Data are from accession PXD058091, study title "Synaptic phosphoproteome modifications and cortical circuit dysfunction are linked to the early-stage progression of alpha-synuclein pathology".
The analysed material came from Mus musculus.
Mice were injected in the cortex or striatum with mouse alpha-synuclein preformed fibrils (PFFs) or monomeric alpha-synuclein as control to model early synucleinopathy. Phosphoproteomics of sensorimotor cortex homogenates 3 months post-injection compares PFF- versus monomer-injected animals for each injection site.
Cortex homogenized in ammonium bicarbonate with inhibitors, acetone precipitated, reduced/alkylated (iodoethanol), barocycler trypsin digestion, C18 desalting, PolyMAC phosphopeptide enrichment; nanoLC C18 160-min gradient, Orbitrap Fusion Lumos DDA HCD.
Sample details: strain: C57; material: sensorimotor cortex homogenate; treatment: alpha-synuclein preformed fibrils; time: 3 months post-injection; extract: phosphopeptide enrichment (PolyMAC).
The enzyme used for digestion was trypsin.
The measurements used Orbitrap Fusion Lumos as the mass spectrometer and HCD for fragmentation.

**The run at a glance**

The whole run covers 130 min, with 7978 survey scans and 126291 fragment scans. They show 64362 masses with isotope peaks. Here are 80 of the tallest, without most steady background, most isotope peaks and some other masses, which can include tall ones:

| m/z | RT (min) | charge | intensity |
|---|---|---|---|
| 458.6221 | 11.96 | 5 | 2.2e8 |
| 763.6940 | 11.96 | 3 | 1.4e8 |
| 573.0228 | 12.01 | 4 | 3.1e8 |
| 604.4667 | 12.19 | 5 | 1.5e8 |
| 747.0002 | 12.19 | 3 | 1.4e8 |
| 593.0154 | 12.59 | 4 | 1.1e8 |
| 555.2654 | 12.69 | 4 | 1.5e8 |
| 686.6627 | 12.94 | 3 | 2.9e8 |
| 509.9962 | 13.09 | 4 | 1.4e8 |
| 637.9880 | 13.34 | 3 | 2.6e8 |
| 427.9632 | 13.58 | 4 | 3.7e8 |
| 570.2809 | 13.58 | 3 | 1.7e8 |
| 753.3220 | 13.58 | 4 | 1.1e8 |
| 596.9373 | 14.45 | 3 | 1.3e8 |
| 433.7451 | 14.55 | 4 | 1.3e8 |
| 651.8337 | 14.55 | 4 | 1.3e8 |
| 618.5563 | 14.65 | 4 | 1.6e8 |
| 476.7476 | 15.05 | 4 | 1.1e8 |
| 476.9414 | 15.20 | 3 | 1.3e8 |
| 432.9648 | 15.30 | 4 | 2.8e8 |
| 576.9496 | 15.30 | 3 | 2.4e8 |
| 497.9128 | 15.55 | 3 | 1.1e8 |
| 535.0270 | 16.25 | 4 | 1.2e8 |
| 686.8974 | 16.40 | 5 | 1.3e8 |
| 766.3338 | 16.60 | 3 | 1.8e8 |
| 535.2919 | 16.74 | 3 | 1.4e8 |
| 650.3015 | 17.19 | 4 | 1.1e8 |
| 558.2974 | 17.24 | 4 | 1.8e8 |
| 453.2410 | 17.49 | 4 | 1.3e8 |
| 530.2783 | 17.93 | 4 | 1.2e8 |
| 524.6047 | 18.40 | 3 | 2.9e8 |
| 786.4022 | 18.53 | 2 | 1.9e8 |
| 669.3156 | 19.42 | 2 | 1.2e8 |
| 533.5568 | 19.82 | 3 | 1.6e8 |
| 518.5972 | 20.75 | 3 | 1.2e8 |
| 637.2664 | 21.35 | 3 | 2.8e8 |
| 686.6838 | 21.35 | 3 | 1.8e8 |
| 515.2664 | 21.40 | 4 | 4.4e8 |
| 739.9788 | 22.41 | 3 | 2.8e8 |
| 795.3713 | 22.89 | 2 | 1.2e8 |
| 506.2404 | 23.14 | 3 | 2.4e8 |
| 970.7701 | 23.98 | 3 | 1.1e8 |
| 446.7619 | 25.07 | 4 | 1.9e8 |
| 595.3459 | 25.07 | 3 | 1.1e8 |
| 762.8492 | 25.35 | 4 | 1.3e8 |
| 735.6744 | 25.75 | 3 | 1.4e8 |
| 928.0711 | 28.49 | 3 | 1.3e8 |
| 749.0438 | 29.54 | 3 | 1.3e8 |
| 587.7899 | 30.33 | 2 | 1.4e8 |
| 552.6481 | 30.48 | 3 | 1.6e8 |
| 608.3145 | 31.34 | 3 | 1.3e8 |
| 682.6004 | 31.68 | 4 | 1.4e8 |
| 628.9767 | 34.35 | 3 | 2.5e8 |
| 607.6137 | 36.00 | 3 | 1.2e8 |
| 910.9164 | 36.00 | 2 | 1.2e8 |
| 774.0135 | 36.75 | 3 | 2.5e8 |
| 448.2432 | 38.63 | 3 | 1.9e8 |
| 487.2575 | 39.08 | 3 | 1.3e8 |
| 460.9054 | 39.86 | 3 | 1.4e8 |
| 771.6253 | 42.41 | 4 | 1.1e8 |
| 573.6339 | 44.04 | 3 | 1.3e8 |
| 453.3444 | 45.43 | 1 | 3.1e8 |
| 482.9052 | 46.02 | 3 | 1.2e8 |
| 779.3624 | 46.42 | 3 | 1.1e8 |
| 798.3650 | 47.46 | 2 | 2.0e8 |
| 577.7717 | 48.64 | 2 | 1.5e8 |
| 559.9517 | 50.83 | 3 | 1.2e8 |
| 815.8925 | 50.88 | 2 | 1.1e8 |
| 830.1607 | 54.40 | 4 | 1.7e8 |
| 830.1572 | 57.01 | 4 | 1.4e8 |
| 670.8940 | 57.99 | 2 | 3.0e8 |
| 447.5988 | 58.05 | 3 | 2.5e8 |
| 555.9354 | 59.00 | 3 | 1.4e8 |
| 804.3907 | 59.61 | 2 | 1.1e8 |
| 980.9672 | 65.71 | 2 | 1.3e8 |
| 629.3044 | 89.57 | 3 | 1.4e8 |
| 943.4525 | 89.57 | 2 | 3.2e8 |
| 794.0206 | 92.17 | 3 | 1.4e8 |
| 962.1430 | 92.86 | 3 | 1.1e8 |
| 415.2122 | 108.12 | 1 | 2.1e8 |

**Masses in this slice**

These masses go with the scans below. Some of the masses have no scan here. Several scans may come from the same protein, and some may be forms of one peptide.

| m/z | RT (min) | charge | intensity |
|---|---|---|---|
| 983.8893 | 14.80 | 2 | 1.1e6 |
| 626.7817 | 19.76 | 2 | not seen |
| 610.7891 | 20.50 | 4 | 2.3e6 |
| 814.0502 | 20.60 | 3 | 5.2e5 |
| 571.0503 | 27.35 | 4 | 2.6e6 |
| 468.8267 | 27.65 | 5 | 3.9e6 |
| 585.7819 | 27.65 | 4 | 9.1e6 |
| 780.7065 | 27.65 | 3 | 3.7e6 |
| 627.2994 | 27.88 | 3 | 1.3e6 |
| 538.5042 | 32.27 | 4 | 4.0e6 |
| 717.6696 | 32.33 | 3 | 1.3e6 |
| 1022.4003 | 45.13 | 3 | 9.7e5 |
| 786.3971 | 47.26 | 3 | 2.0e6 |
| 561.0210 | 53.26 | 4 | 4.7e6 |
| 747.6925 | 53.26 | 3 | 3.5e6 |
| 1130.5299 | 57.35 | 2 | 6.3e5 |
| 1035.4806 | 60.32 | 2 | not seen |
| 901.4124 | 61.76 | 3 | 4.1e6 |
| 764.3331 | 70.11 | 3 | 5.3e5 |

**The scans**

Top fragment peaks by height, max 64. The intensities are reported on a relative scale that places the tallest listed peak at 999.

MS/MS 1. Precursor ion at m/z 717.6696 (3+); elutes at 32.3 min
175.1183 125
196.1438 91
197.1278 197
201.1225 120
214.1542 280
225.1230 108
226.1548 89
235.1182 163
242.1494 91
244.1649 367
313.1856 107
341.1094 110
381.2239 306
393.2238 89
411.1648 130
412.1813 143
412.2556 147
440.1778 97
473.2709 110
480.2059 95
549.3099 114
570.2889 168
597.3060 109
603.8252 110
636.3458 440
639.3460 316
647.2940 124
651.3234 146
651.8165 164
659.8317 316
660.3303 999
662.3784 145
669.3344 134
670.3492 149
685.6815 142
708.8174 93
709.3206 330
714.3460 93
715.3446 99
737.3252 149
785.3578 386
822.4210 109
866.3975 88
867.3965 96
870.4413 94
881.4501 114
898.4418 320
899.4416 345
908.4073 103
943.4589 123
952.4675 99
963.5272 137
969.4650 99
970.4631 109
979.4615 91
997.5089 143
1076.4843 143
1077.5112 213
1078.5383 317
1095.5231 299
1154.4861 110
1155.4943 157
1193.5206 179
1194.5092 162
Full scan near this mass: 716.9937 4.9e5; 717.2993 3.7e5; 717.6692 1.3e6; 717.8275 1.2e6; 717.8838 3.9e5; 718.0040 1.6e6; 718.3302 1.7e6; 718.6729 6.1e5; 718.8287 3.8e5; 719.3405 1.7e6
Best hit: ALAHYDNIVC(cam)QDDPSAPHK
How sure: medium, 80%
Not ruled out: ALAHYDNIVC(cam)QDDPSAHPK, very low, 10%
The peaks leave doubt about the order of one residue pair.
Protein: Chondroitin sulfate proteoglycan 5 (Cspg5, Q71M36), if the peptide is right
Ion assignments (first sequence):
381.2239  y_3
393.2238  b_4
636.3458  y_6
785.3578  b_7
866.3975  y_8
867.3965  y_8 iso1
870.4413  a_8
898.4418  b_8
899.4416  b_8 iso1
997.5089  b_9
1154.4861  y_10

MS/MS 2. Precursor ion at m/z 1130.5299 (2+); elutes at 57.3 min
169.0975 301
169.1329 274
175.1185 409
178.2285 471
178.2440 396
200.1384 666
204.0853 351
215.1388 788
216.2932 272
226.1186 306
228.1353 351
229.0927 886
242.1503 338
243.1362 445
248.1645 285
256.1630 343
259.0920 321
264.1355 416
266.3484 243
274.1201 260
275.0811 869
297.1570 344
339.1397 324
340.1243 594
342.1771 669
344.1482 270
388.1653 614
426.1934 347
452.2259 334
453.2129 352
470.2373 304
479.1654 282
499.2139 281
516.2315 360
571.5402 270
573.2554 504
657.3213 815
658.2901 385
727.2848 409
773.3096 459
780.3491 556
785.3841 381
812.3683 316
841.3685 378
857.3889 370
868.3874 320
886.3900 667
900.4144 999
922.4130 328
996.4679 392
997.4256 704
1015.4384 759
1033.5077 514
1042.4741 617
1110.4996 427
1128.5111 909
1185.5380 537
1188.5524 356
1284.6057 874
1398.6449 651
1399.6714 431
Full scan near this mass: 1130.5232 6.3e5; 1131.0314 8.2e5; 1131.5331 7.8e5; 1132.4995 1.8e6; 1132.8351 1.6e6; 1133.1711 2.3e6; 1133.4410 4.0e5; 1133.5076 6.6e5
Best hit: LEGGKGDQDDLGVNC(cam)LQNNLT
How sure: fairly high, 90%
Protein: Chondroitin sulfate proteoglycan 5 (Cspg5, Q71M36)
Ion assignments:
215.1388  a_2
243.1362  b_2
342.1771  NNL internal
344.1482  DDL internal
388.1653  NC(cam)L internal
470.2373  LQNN internal
499.2139  b_10-H2O^2
657.3213  b_7
785.3841  b_8
900.4144  b_9
997.4256  b_10-H2O
1015.4384  b_10
1110.4996  b_11-H2O
1128.5111  b_11
1185.5380  b_12
1284.6057  b_13
1398.6449  b_14

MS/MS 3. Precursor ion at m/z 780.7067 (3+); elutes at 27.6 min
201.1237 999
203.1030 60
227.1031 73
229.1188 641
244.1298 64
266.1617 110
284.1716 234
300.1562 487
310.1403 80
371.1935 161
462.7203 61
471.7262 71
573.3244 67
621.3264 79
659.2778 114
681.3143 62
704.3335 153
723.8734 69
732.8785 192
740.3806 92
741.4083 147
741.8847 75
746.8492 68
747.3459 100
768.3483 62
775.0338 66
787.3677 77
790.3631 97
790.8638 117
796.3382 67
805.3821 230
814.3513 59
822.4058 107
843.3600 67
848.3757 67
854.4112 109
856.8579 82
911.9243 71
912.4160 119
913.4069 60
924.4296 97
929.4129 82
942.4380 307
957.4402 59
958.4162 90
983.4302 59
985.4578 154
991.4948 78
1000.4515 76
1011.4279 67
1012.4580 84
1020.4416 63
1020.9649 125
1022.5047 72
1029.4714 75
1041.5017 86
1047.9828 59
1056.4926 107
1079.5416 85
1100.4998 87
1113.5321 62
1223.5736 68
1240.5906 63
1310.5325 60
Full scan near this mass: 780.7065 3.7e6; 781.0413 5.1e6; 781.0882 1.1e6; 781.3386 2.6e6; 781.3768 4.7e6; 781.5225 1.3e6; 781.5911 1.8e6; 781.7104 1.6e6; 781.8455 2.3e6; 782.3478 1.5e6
Best hit: DLAAFDKSHDQAVHTYQEHK
How sure: high, 99%
Protein: Leukotriene A-4 hydrolase (Lta4h, P24527)
Ion assignments:
201.1237  a_2
229.1188  b_2
244.1298  DK internal
266.1617  y_2-H2O
284.1716  y_2
300.1562  b_3
371.1935  b_4
462.7203  y_7-H2O^2
471.7262  y_7^2
704.3335  y_5
746.8492  y_12^2
747.3459  y_12^2 iso1
775.0338  parent-NH3^3
787.3677  y_6-H2O
790.3631  y_13^2
790.8638  y_13^2 iso1
805.3821  y_6
854.4112  y_14^2
911.9243  y_15^2
924.4296  y_7-H2O
942.4380  y_7
985.4578  b_9
1012.4580  y_17-NH3^2
1020.4416  b_18-NH3^2
1020.9649  y_17^2
1041.5017  y_8
1047.9828  y_18-NH3^2
1056.4926  y_18^2
1100.4998  b_10
1223.5736  y_10-NH3
1240.5906  y_10

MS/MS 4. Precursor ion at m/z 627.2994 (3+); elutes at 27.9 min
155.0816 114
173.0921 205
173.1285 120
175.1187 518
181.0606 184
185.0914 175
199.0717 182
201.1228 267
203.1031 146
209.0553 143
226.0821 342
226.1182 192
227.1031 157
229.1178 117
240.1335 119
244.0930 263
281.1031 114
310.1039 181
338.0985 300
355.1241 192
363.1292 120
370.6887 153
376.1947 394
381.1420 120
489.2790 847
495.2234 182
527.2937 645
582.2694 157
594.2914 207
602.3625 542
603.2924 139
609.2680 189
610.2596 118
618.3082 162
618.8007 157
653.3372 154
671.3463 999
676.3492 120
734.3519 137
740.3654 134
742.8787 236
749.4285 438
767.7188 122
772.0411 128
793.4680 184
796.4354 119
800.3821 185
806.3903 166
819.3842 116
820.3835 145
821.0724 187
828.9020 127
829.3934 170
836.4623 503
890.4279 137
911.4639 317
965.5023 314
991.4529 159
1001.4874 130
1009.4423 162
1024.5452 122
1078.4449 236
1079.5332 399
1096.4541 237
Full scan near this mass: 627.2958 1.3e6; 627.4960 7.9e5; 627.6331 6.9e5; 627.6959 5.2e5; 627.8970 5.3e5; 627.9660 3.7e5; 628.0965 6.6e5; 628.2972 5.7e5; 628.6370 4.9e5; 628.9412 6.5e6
Best hit: EIHDVAGDGDSLGSPGPTR
How sure: fairly high, 90%
Protein: Centrosomal protein of 170 kDa protein B (Cep170b, Q80U49)
Ion assignments:
175.1187  y_1
244.0930  AGD internal
495.2234  b_4
527.2937  y_5
594.2914  b_5
653.3372  y_7-H2O
671.3463  y_7
819.3842  y_17^2
1009.4423  b_10
1078.4449  b_11-H2O
1096.4541  b_11

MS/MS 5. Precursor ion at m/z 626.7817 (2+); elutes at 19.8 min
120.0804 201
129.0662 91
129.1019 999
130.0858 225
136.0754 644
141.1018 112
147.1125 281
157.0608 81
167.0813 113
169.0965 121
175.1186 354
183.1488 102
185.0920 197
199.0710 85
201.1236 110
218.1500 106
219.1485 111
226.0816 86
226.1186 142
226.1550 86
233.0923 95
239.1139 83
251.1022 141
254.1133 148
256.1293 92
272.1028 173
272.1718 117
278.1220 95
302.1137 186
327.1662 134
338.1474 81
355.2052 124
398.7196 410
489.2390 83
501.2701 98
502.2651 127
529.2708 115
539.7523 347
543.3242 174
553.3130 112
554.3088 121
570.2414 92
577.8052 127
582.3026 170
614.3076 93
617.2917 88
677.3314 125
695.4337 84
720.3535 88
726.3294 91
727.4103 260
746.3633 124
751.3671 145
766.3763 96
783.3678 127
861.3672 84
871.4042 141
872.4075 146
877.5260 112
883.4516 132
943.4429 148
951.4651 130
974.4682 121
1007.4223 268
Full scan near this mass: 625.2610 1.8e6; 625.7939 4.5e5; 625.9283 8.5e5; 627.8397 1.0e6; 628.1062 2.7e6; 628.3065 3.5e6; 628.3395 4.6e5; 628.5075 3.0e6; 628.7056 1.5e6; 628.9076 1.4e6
Best hit: none found

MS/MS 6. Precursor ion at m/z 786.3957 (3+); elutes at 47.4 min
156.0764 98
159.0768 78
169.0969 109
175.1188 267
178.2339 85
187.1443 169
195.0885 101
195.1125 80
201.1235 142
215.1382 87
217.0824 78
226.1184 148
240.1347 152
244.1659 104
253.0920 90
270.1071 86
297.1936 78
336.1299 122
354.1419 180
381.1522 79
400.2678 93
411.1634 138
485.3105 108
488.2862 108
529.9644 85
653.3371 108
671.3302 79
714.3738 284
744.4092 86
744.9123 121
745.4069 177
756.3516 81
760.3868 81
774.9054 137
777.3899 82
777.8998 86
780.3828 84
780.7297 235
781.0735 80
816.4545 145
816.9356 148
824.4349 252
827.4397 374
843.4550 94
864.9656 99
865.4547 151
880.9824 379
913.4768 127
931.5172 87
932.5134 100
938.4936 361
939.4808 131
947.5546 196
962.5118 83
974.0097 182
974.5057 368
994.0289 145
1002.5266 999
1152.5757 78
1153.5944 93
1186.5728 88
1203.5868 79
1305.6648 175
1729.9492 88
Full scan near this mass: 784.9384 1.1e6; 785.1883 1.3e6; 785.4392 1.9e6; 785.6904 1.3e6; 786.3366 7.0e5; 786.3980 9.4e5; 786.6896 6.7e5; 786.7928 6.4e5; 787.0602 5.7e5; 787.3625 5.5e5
Best hit: TDHGADIVSRPPHFPGGPSLGSR
How sure: high, 99%
Protein: Microtubule-associated protein (Map4, A0A0G2JG35)
Ion assignments:
175.1188  y_1
195.0885  HG internal
195.1125  PP internal
201.1235  SL internal
217.0824  b_2
253.0920  DH internal
336.1299  b_3-H2O
354.1419  b_3
381.1522  DHGA internal
411.1634  b_4
653.3371  y_13^2
714.3738  y_21^3
774.9054  y_15^2
780.3828  parent-H2O^3
780.7297  parent-NH3^3
824.4349  y_16^2
827.4397  y_9
880.9824  y_17^2
938.4936  y_18^2
974.0097  y_19^2
974.5057  y_10
1002.5266  y_20^2
1305.6648  y_13

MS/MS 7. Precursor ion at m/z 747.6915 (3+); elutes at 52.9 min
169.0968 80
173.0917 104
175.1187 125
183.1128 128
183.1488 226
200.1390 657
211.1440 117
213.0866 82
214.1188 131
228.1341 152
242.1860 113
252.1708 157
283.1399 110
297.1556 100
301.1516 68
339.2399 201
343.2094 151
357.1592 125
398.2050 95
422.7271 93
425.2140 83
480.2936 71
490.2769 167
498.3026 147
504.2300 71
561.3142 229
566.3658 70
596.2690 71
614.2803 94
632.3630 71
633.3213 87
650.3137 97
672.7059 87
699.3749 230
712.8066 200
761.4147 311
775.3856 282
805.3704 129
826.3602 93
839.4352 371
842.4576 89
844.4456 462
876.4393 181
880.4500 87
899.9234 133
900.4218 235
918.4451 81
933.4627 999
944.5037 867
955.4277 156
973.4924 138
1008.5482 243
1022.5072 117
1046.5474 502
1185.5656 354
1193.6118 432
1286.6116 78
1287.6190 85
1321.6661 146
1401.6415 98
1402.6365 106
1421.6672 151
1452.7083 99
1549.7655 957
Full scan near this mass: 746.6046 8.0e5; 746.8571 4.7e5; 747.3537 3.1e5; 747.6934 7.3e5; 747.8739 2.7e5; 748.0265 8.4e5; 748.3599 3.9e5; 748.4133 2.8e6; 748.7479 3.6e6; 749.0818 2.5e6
Best hit: AAATQPDGKDTPDEPWAFPAR
How sure: high, 99%
Protein: Staphylococcal nuclease domain-containing protein 1 (Snd1, Q78PY7)
Ion assignments:
175.1187  y_1
214.1188  b_3
297.1556  b_4-H2O
343.2094  y_3
422.7271  y_7^2
425.2140  b_5-H2O
490.2769  y_4
561.3142  y_5
844.4456  y_7
899.9234  y_16^2
900.4218  y_16^2 iso1
973.4924  y_8
1185.5656  y_10
1286.6116  y_11
1287.6190  y_11 iso1
1401.6415  y_12
1402.6365  y_12 iso1

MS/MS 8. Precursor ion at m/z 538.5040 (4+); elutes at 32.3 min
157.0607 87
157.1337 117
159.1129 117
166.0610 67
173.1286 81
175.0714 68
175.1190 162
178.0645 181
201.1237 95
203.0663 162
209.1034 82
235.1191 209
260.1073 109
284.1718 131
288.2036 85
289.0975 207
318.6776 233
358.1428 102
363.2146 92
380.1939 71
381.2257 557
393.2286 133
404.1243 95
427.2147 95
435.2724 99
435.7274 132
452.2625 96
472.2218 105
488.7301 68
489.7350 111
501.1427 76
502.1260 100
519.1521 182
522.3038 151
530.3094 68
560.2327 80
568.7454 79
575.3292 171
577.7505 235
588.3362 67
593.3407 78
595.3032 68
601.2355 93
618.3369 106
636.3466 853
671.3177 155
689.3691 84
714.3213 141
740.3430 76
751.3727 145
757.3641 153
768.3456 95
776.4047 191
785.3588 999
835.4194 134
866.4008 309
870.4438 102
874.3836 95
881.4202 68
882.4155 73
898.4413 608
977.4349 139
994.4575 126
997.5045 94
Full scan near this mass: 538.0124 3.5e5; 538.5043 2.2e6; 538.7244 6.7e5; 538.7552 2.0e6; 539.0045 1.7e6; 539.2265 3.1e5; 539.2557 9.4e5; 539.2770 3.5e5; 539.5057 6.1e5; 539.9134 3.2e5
Best hit: ALAHYDNIVC(cam)QDDPSAPHK
How sure: high, 99%
Protein: Chondroitin sulfate proteoglycan 5 (Cspg5, Q71M36)
Ion assignments:
157.1337  a_2
209.1034  AH internal
235.1191  PH internal
260.1073  VC(cam) internal
284.1718  y_2
289.0975  C(cam)Q internal
318.6776  y_6^2
363.2146  y_3-H2O
381.2257  y_3
393.2286  b_4
404.1243  C(cam)QD internal
452.2625  y_4
488.7301  y_9-H2O^2
519.1521  C(cam)QDD internal
568.7454  y_10-H2O^2
577.7505  y_10^2
618.3369  y_6-H2O
636.3466  y_6
671.3177  b_6
751.3727  y_7
757.3641  a_7
785.3588  b_7
866.4008  y_8
870.4438  a_8
881.4202  b_8-NH3
882.4155  b_8-NH3 iso1
898.4413  b_8
977.4349  y_9-NH3
994.4575  y_9
997.5045  b_9

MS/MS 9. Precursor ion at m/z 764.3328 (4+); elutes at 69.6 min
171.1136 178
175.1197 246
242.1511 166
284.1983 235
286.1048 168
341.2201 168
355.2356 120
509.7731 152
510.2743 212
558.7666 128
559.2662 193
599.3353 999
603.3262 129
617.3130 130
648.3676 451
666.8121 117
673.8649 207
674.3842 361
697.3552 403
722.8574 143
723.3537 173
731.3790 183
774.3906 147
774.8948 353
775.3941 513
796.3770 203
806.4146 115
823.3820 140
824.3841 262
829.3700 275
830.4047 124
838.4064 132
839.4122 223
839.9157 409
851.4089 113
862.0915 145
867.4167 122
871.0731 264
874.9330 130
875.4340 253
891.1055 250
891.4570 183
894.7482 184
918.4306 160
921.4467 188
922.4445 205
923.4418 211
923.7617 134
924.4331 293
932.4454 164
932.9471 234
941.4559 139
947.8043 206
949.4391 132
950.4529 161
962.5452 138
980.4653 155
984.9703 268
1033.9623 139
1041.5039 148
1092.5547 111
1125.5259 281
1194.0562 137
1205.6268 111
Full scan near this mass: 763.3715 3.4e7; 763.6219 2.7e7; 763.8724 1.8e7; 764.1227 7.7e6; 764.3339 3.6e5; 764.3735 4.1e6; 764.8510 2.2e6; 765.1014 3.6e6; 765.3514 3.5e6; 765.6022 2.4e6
Best hit: none found

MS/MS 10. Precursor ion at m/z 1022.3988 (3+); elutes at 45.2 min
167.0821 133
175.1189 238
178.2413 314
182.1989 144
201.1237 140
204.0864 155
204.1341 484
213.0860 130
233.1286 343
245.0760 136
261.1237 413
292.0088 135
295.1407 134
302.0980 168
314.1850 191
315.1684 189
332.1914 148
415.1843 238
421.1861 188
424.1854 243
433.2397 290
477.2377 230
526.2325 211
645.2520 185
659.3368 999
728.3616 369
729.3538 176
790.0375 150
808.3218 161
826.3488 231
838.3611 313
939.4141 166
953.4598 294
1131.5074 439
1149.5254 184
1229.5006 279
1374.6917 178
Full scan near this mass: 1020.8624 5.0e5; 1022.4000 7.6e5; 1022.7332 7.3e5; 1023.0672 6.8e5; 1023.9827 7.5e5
Best hit: LGEDPYYTEN(deam)GGGQGY(ph)SSGPGAS(ph)PETQGK picked at isotope +1
How sure: medium, 70%
Not ruled out: LGEDPYYTENGGGQGYS(ph)SGPGAS(ph)PETQGK picked at isotope +2, very low, 10%; LGEDPYYTENGGGQGYSS(ph)GPGAS(ph)PETQGK picked at isotope +2, very low, 5%; another sequence or form, very low, 15%
Protein: Hematopoietic progenitor cell antigen CD34 (Cd34, Q64314)
Ion assignments (first sequence):
204.1341  y_2
213.0860  DP internal
233.1286  PY-CO internal
245.0760  ED internal
261.1237  PY internal
302.0980  GED internal
314.1850  y_3-H2O
315.1684  y_3-NH3
332.1914  y_3
415.1843  b_4
424.1854  PYY internal
433.2397  y_4
477.2377  y_10-H3PO4^2
526.2325  y_10^2
659.3368  y_6
728.3616  y_7-H3PO4
808.3218  y_7-H2O
826.3488  y_7
838.3611  b_7
939.4141  b_8
953.4598  y_10-H3PO4

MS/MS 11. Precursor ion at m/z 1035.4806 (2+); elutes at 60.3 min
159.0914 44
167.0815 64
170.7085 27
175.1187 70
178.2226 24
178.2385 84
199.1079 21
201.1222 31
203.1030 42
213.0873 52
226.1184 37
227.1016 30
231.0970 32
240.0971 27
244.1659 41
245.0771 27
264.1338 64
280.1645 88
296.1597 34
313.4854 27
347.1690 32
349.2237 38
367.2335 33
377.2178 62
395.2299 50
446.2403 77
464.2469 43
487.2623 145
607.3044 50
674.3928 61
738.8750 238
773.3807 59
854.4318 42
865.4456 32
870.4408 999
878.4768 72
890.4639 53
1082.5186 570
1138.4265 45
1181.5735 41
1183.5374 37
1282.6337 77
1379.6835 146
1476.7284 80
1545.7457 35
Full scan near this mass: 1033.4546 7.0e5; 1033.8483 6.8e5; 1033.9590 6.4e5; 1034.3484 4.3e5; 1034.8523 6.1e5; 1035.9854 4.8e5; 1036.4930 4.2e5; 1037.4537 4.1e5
Best hit: ESPLS(ph)PPTVPDPGGATPGSAR
How sure: medium, 70%
Not ruled out: ES(ph)PLSPPTVPDPGGATPGSAR, very low, 25%
Positional isomers that this scan does not fully resolve.
Protein: Centrosomal protein of 170 kDa protein B (Cep170b, Q80U49)
Ion assignments (first sequence):
175.1187  y_1
199.1079  PT internal
201.1222  TV internal
213.0873  PD internal
296.1597  PPT internal
395.2299  PPTV internal
487.2623  y_5
607.3044  PPTVPD internal
738.8750  y_16^2
773.3807  y_9
870.4408  y_10
890.4639  b_9-H3PO4
1082.5186  y_12
1181.5735  y_13
1282.6337  y_14
1379.6835  y_15
1476.7284  y_16
1545.7457  y_17-H3PO4

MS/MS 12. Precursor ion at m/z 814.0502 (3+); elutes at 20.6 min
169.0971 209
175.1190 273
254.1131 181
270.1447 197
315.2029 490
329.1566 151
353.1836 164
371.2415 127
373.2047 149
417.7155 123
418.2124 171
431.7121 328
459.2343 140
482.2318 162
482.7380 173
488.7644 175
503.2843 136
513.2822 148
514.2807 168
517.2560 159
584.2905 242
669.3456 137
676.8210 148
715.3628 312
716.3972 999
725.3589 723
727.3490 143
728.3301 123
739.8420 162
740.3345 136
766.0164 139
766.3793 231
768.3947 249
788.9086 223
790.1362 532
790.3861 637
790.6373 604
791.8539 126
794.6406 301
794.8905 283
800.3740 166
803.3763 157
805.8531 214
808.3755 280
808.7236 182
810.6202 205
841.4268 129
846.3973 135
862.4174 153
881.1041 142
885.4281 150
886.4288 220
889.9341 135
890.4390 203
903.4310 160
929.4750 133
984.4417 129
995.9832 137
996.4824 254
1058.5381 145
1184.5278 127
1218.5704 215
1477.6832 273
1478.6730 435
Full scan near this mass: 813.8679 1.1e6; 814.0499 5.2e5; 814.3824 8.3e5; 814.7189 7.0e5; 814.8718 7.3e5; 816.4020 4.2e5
Best hit: RGDALPDHTPYC(cam)ESSQPRPEK
How sure: fairly high, 90%
Protein: Centrosomal protein of 170 kDa protein B (Cep170b, Q80U49)
Ion assignments:
329.1566  b_3
373.2047  y_3
431.7121  b_8^2
482.2318  b_9^2
482.7380  b_9^2 iso1
513.2822  b_5
725.3589  b_7
808.3755  parent-NH3^3
862.4174  b_8
1477.6832  y_12

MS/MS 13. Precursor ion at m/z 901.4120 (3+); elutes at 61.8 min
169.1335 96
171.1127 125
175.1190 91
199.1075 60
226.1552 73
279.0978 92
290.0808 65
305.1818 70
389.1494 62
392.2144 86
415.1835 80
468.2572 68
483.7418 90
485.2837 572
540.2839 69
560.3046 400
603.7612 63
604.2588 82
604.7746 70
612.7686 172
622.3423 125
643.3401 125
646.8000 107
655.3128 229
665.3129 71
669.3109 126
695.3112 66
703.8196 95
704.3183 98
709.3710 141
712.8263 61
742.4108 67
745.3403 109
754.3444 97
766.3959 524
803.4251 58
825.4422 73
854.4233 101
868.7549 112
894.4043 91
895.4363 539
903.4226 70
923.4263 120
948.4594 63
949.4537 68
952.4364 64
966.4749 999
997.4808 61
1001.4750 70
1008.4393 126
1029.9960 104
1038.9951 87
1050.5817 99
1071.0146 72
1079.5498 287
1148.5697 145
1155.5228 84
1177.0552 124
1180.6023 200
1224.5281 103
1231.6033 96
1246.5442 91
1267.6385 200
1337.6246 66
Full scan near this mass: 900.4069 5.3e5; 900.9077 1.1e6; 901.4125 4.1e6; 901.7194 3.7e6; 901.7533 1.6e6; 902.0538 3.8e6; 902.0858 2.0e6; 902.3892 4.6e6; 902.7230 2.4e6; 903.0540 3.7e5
Best hit: TPSELHNDNFS(ph)LSTIAEGSHPNVR
How sure: high, 99%
Protein: Chondroitin sulfate proteoglycan 5 (Cspg5, Q71M36)
Ion assignments:
171.1127  a_2
175.1190  y_1
199.1075  b_2
415.1835  b_4
468.2572  y_4-NH3
483.7418  y_9^2
485.2837  y_4
540.2839  y_10^2
612.7686  b_11-H3PO4^2
622.3423  y_5
669.3109  b_12-H3PO4^2
709.3710  y_6
712.8263  b_13-H3PO4^2
766.3959  y_7
868.7549  parent-H3PO4^3
895.4363  y_8
948.4594  y_9-H2O
949.4537  y_9-NH3
966.4749  y_9
1008.4393  b_9
1038.9951  y_19-H3PO4^2
1079.5498  y_10
1180.6023  y_11
1224.5281  b_11-H3PO4
1267.6385  y_12
1337.6246  b_12-H3PO4

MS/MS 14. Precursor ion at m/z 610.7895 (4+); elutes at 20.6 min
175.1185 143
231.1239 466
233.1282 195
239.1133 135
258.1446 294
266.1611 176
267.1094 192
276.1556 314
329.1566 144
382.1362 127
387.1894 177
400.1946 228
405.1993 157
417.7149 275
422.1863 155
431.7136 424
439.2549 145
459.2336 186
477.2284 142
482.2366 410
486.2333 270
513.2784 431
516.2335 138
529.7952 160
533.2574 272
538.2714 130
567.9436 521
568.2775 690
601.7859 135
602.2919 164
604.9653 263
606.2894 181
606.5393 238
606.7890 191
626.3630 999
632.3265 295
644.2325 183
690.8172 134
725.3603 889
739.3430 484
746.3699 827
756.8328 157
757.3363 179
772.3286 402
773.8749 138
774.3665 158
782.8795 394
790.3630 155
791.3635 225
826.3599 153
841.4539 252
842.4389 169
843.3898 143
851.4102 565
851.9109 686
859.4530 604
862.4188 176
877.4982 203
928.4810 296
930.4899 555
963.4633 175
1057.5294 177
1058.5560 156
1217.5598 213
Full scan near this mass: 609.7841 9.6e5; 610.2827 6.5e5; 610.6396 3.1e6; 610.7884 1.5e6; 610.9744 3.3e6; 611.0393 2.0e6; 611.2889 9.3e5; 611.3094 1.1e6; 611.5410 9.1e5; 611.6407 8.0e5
Same neutral mass as scan 12, at another charge and at about the same time. The peaks in common include scan 12's b_3, b_5, b_7, b_8, b_8^2 and b_9^2.
Best hit: RGDALPDHTPYC(cam)ESSQPRPEK
How sure: high, 99%
Protein: Centrosomal protein of 170 kDa protein B (Cep170b, Q80U49)
Ion assignments:
258.1446  y_2-H2O
276.1556  y_2
329.1566  b_3
400.1946  b_4
431.7136  b_8^2
482.2366  b_9^2
513.2784  b_5
606.2894  parent-H2O^4
606.5393  parent-H2O^4 iso1
606.7890  parent-H2O^4 iso2
626.3630  y_5
690.8172  y_11^2
725.3603  b_7
739.3430  y_12^2
756.8328  b_13^2
757.3363  b_13^2 iso1
841.4539  y_7
862.4188  b_8
928.4810  y_8
963.4633  b_9
1057.5294  y_9
1217.5598  y_10
Probable second peptide in the scan: KHEDFDKAINVQEEK [z=3] - b_2 266.1611, y_3 405.1993, y_4 533.2574, y_5 632.3265, y_6 746.3699, b_6 772.3286, y_7 859.4530, y_8 930.4899

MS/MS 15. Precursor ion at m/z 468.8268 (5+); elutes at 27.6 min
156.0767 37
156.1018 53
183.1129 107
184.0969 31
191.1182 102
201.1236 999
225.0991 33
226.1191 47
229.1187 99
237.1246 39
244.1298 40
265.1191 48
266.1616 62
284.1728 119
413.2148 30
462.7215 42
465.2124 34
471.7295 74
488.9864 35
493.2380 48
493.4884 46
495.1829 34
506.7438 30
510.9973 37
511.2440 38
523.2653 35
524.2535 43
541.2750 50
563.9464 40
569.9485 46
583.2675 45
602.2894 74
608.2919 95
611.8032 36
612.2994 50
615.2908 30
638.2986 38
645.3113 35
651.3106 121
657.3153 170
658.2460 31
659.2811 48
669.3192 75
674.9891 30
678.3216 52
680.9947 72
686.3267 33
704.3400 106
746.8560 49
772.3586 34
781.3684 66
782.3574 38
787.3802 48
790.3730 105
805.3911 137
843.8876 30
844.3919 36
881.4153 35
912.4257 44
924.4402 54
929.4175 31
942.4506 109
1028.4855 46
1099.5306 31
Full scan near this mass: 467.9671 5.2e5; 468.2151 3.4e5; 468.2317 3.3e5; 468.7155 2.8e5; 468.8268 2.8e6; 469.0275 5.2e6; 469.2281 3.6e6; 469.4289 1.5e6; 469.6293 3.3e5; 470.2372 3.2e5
The same neutral mass as scan 3, at another charge and at about the same time. Recurring here: scan 3's b_2, y_2, y_5, y_6, y_7, y_7^2, y_12^2 and y_13^2.
Best hit: DLAAFDKSHDQAVHTYQEHK
How sure: high, 99%
Protein: Leukotriene A-4 hydrolase (Lta4h, P24527)
Ion assignments:
201.1236  a_2
225.0991  SH internal
229.1187  b_2
237.1246  TY-CO internal
244.1298  DK internal
265.1191  TY internal
266.1616  y_2-H2O
284.1728  y_2
413.2148  y_3
462.7215  y_7-H2O^2
471.7295  y_7^2
523.2653  y_4-H2O
524.2535  y_4-NH3
541.2750  y_4
569.9485  y_14^3
608.2919  y_15^3
611.8032  y_10-H2O^2
612.2994  y_10-NH3^2
657.3153  y_16^3
669.3192  y_11-H2O^2
678.3216  y_11^2
680.9947  y_17^3
686.3267  b_18^3
704.3400  y_5
746.8560  y_12^2
781.3684  y_13-H2O^2
787.3802  y_6-H2O
790.3730  y_13^2
805.3911  y_6
924.4402  y_7-H2O
942.4506  y_7

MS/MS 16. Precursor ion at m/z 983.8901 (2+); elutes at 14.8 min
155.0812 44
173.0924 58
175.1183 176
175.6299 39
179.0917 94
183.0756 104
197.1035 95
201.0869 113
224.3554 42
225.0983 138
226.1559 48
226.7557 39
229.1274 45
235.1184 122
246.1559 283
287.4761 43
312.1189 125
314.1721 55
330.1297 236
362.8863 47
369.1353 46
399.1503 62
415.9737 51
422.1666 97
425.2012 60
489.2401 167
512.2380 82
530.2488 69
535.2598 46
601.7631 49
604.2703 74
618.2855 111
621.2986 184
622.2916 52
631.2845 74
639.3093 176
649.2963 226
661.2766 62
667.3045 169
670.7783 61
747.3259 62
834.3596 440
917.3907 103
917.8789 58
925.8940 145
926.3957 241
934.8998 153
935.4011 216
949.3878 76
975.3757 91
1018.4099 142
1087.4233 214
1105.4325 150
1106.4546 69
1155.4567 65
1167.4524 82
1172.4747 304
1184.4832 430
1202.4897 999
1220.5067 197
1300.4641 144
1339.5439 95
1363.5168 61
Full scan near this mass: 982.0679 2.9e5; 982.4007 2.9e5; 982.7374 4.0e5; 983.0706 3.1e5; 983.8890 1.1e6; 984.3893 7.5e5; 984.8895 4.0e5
Best hit: EAELSHPSS(ph)DSEENEAR
How sure: medium, 80%
Not ruled out: EAELSHPS(ph)SDSEENEAR, very low, 15%
Positional isomers that this scan does not fully resolve.
Protein: Transient receptor potential cation channel subfamily M member 3 (Trpm3, J9SQF3)
Ion assignments (first sequence):
173.0924  a_2
175.1183  y_1
183.0756  b_2-H2O
197.1035  SH-CO internal
201.0869  b_2
225.0983  SH internal
229.1274  y_2-NH3
235.1184  HP internal
246.1559  y_2
312.1189  b_3-H2O
314.1721  AEL internal
330.1297  b_3
425.2012  b_4-H2O
489.2401  y_4
512.2380  b_5-H2O
530.2488  b_5
618.2855  y_5
639.3093  a_6
649.2963  b_6-H2O
667.3045  b_6
747.3259  y_6
834.3596  y_7
934.8998  parent-H3PO4^2
935.4011  parent-H3PO4^2 iso1
949.3878  y_8
975.3757  parent-NH3^2
1018.4099  y_9-H3PO4
1105.4325  y_10-H3PO4
1202.4897  y_11-H3PO4
1300.4641  y_11
1339.5439  y_12-H3PO4

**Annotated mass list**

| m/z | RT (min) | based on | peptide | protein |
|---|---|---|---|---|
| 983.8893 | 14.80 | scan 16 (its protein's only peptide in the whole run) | EAELSHPSS(ph)DSEENEAR (site uncertain) | Trpm3 (rests on one peptide) |
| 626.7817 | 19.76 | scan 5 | unassigned | - |
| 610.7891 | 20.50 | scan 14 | RGDALPDHTPYC(cam)ESSQPRPEK | Cep170b |
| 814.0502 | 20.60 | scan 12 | RGDALPDHTPYC(cam)ESSQPRPEK | Cep170b |
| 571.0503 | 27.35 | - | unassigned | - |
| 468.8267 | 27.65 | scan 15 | DLAAFDKSHDQAVHTYQEHK | Lta4h |
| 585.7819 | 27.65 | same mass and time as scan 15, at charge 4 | DLAAFDKSHDQAVHTYQEHK | Lta4h |
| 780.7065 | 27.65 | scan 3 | DLAAFDKSHDQAVHTYQEHK | Lta4h |
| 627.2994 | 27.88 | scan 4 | EIHDVAGDGDSLGSPGPTR | Cep170b |
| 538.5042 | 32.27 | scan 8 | ALAHYDNIVC(cam)QDDPSAPHK | Cspg5 |
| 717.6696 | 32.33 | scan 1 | ALAHYDNIVC(cam)QDDPSAPHK (uncertain) | Cspg5, if the peptide is right |
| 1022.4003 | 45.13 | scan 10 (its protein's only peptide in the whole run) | LGEDPYYTEN(deam)GGGQGY(ph)SSGPGAS(ph)PETQGK picked at isotope +1 (modification uncertain) | Cd34 (rests on one peptide) |
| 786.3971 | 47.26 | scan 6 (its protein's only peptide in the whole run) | TDHGADIVSRPPHFPGGPSLGSR | Map4 (rests on one peptide) |
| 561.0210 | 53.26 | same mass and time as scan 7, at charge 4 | AAATQPDGKDTPDEPWAFPAR | Snd1 |
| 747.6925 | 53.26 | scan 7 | AAATQPDGKDTPDEPWAFPAR | Snd1 |
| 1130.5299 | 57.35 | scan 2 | LEGGKGDQDDLGVNC(cam)LQNNLT | Cspg5 |
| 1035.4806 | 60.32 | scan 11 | ESPLS(ph)PPTVPDPGGATPGSAR (site uncertain) | Cep170b |
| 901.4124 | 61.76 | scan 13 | TPSELHNDNFS(ph)LSTIAEGSHPNVR | Cspg5 |
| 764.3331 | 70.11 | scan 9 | unassigned | - |

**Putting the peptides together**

- Scans 2, 8 and 13: 3 peptides of Chondroitin sulfate proteoglycan 5 (Cspg5, Q71M36). These scans cover residues 465-488, 503-521 and 546-566 of its 566 residues. Scan 1 may belong here too.
- Scans 4, 11, 12 and 14: 3 peptides of Centrosomal protein of 170 kDa protein B (Cep170b, Q80U49). These scans cover residues 130-150, 977-997 and 1328-1346 of its 1574 residues.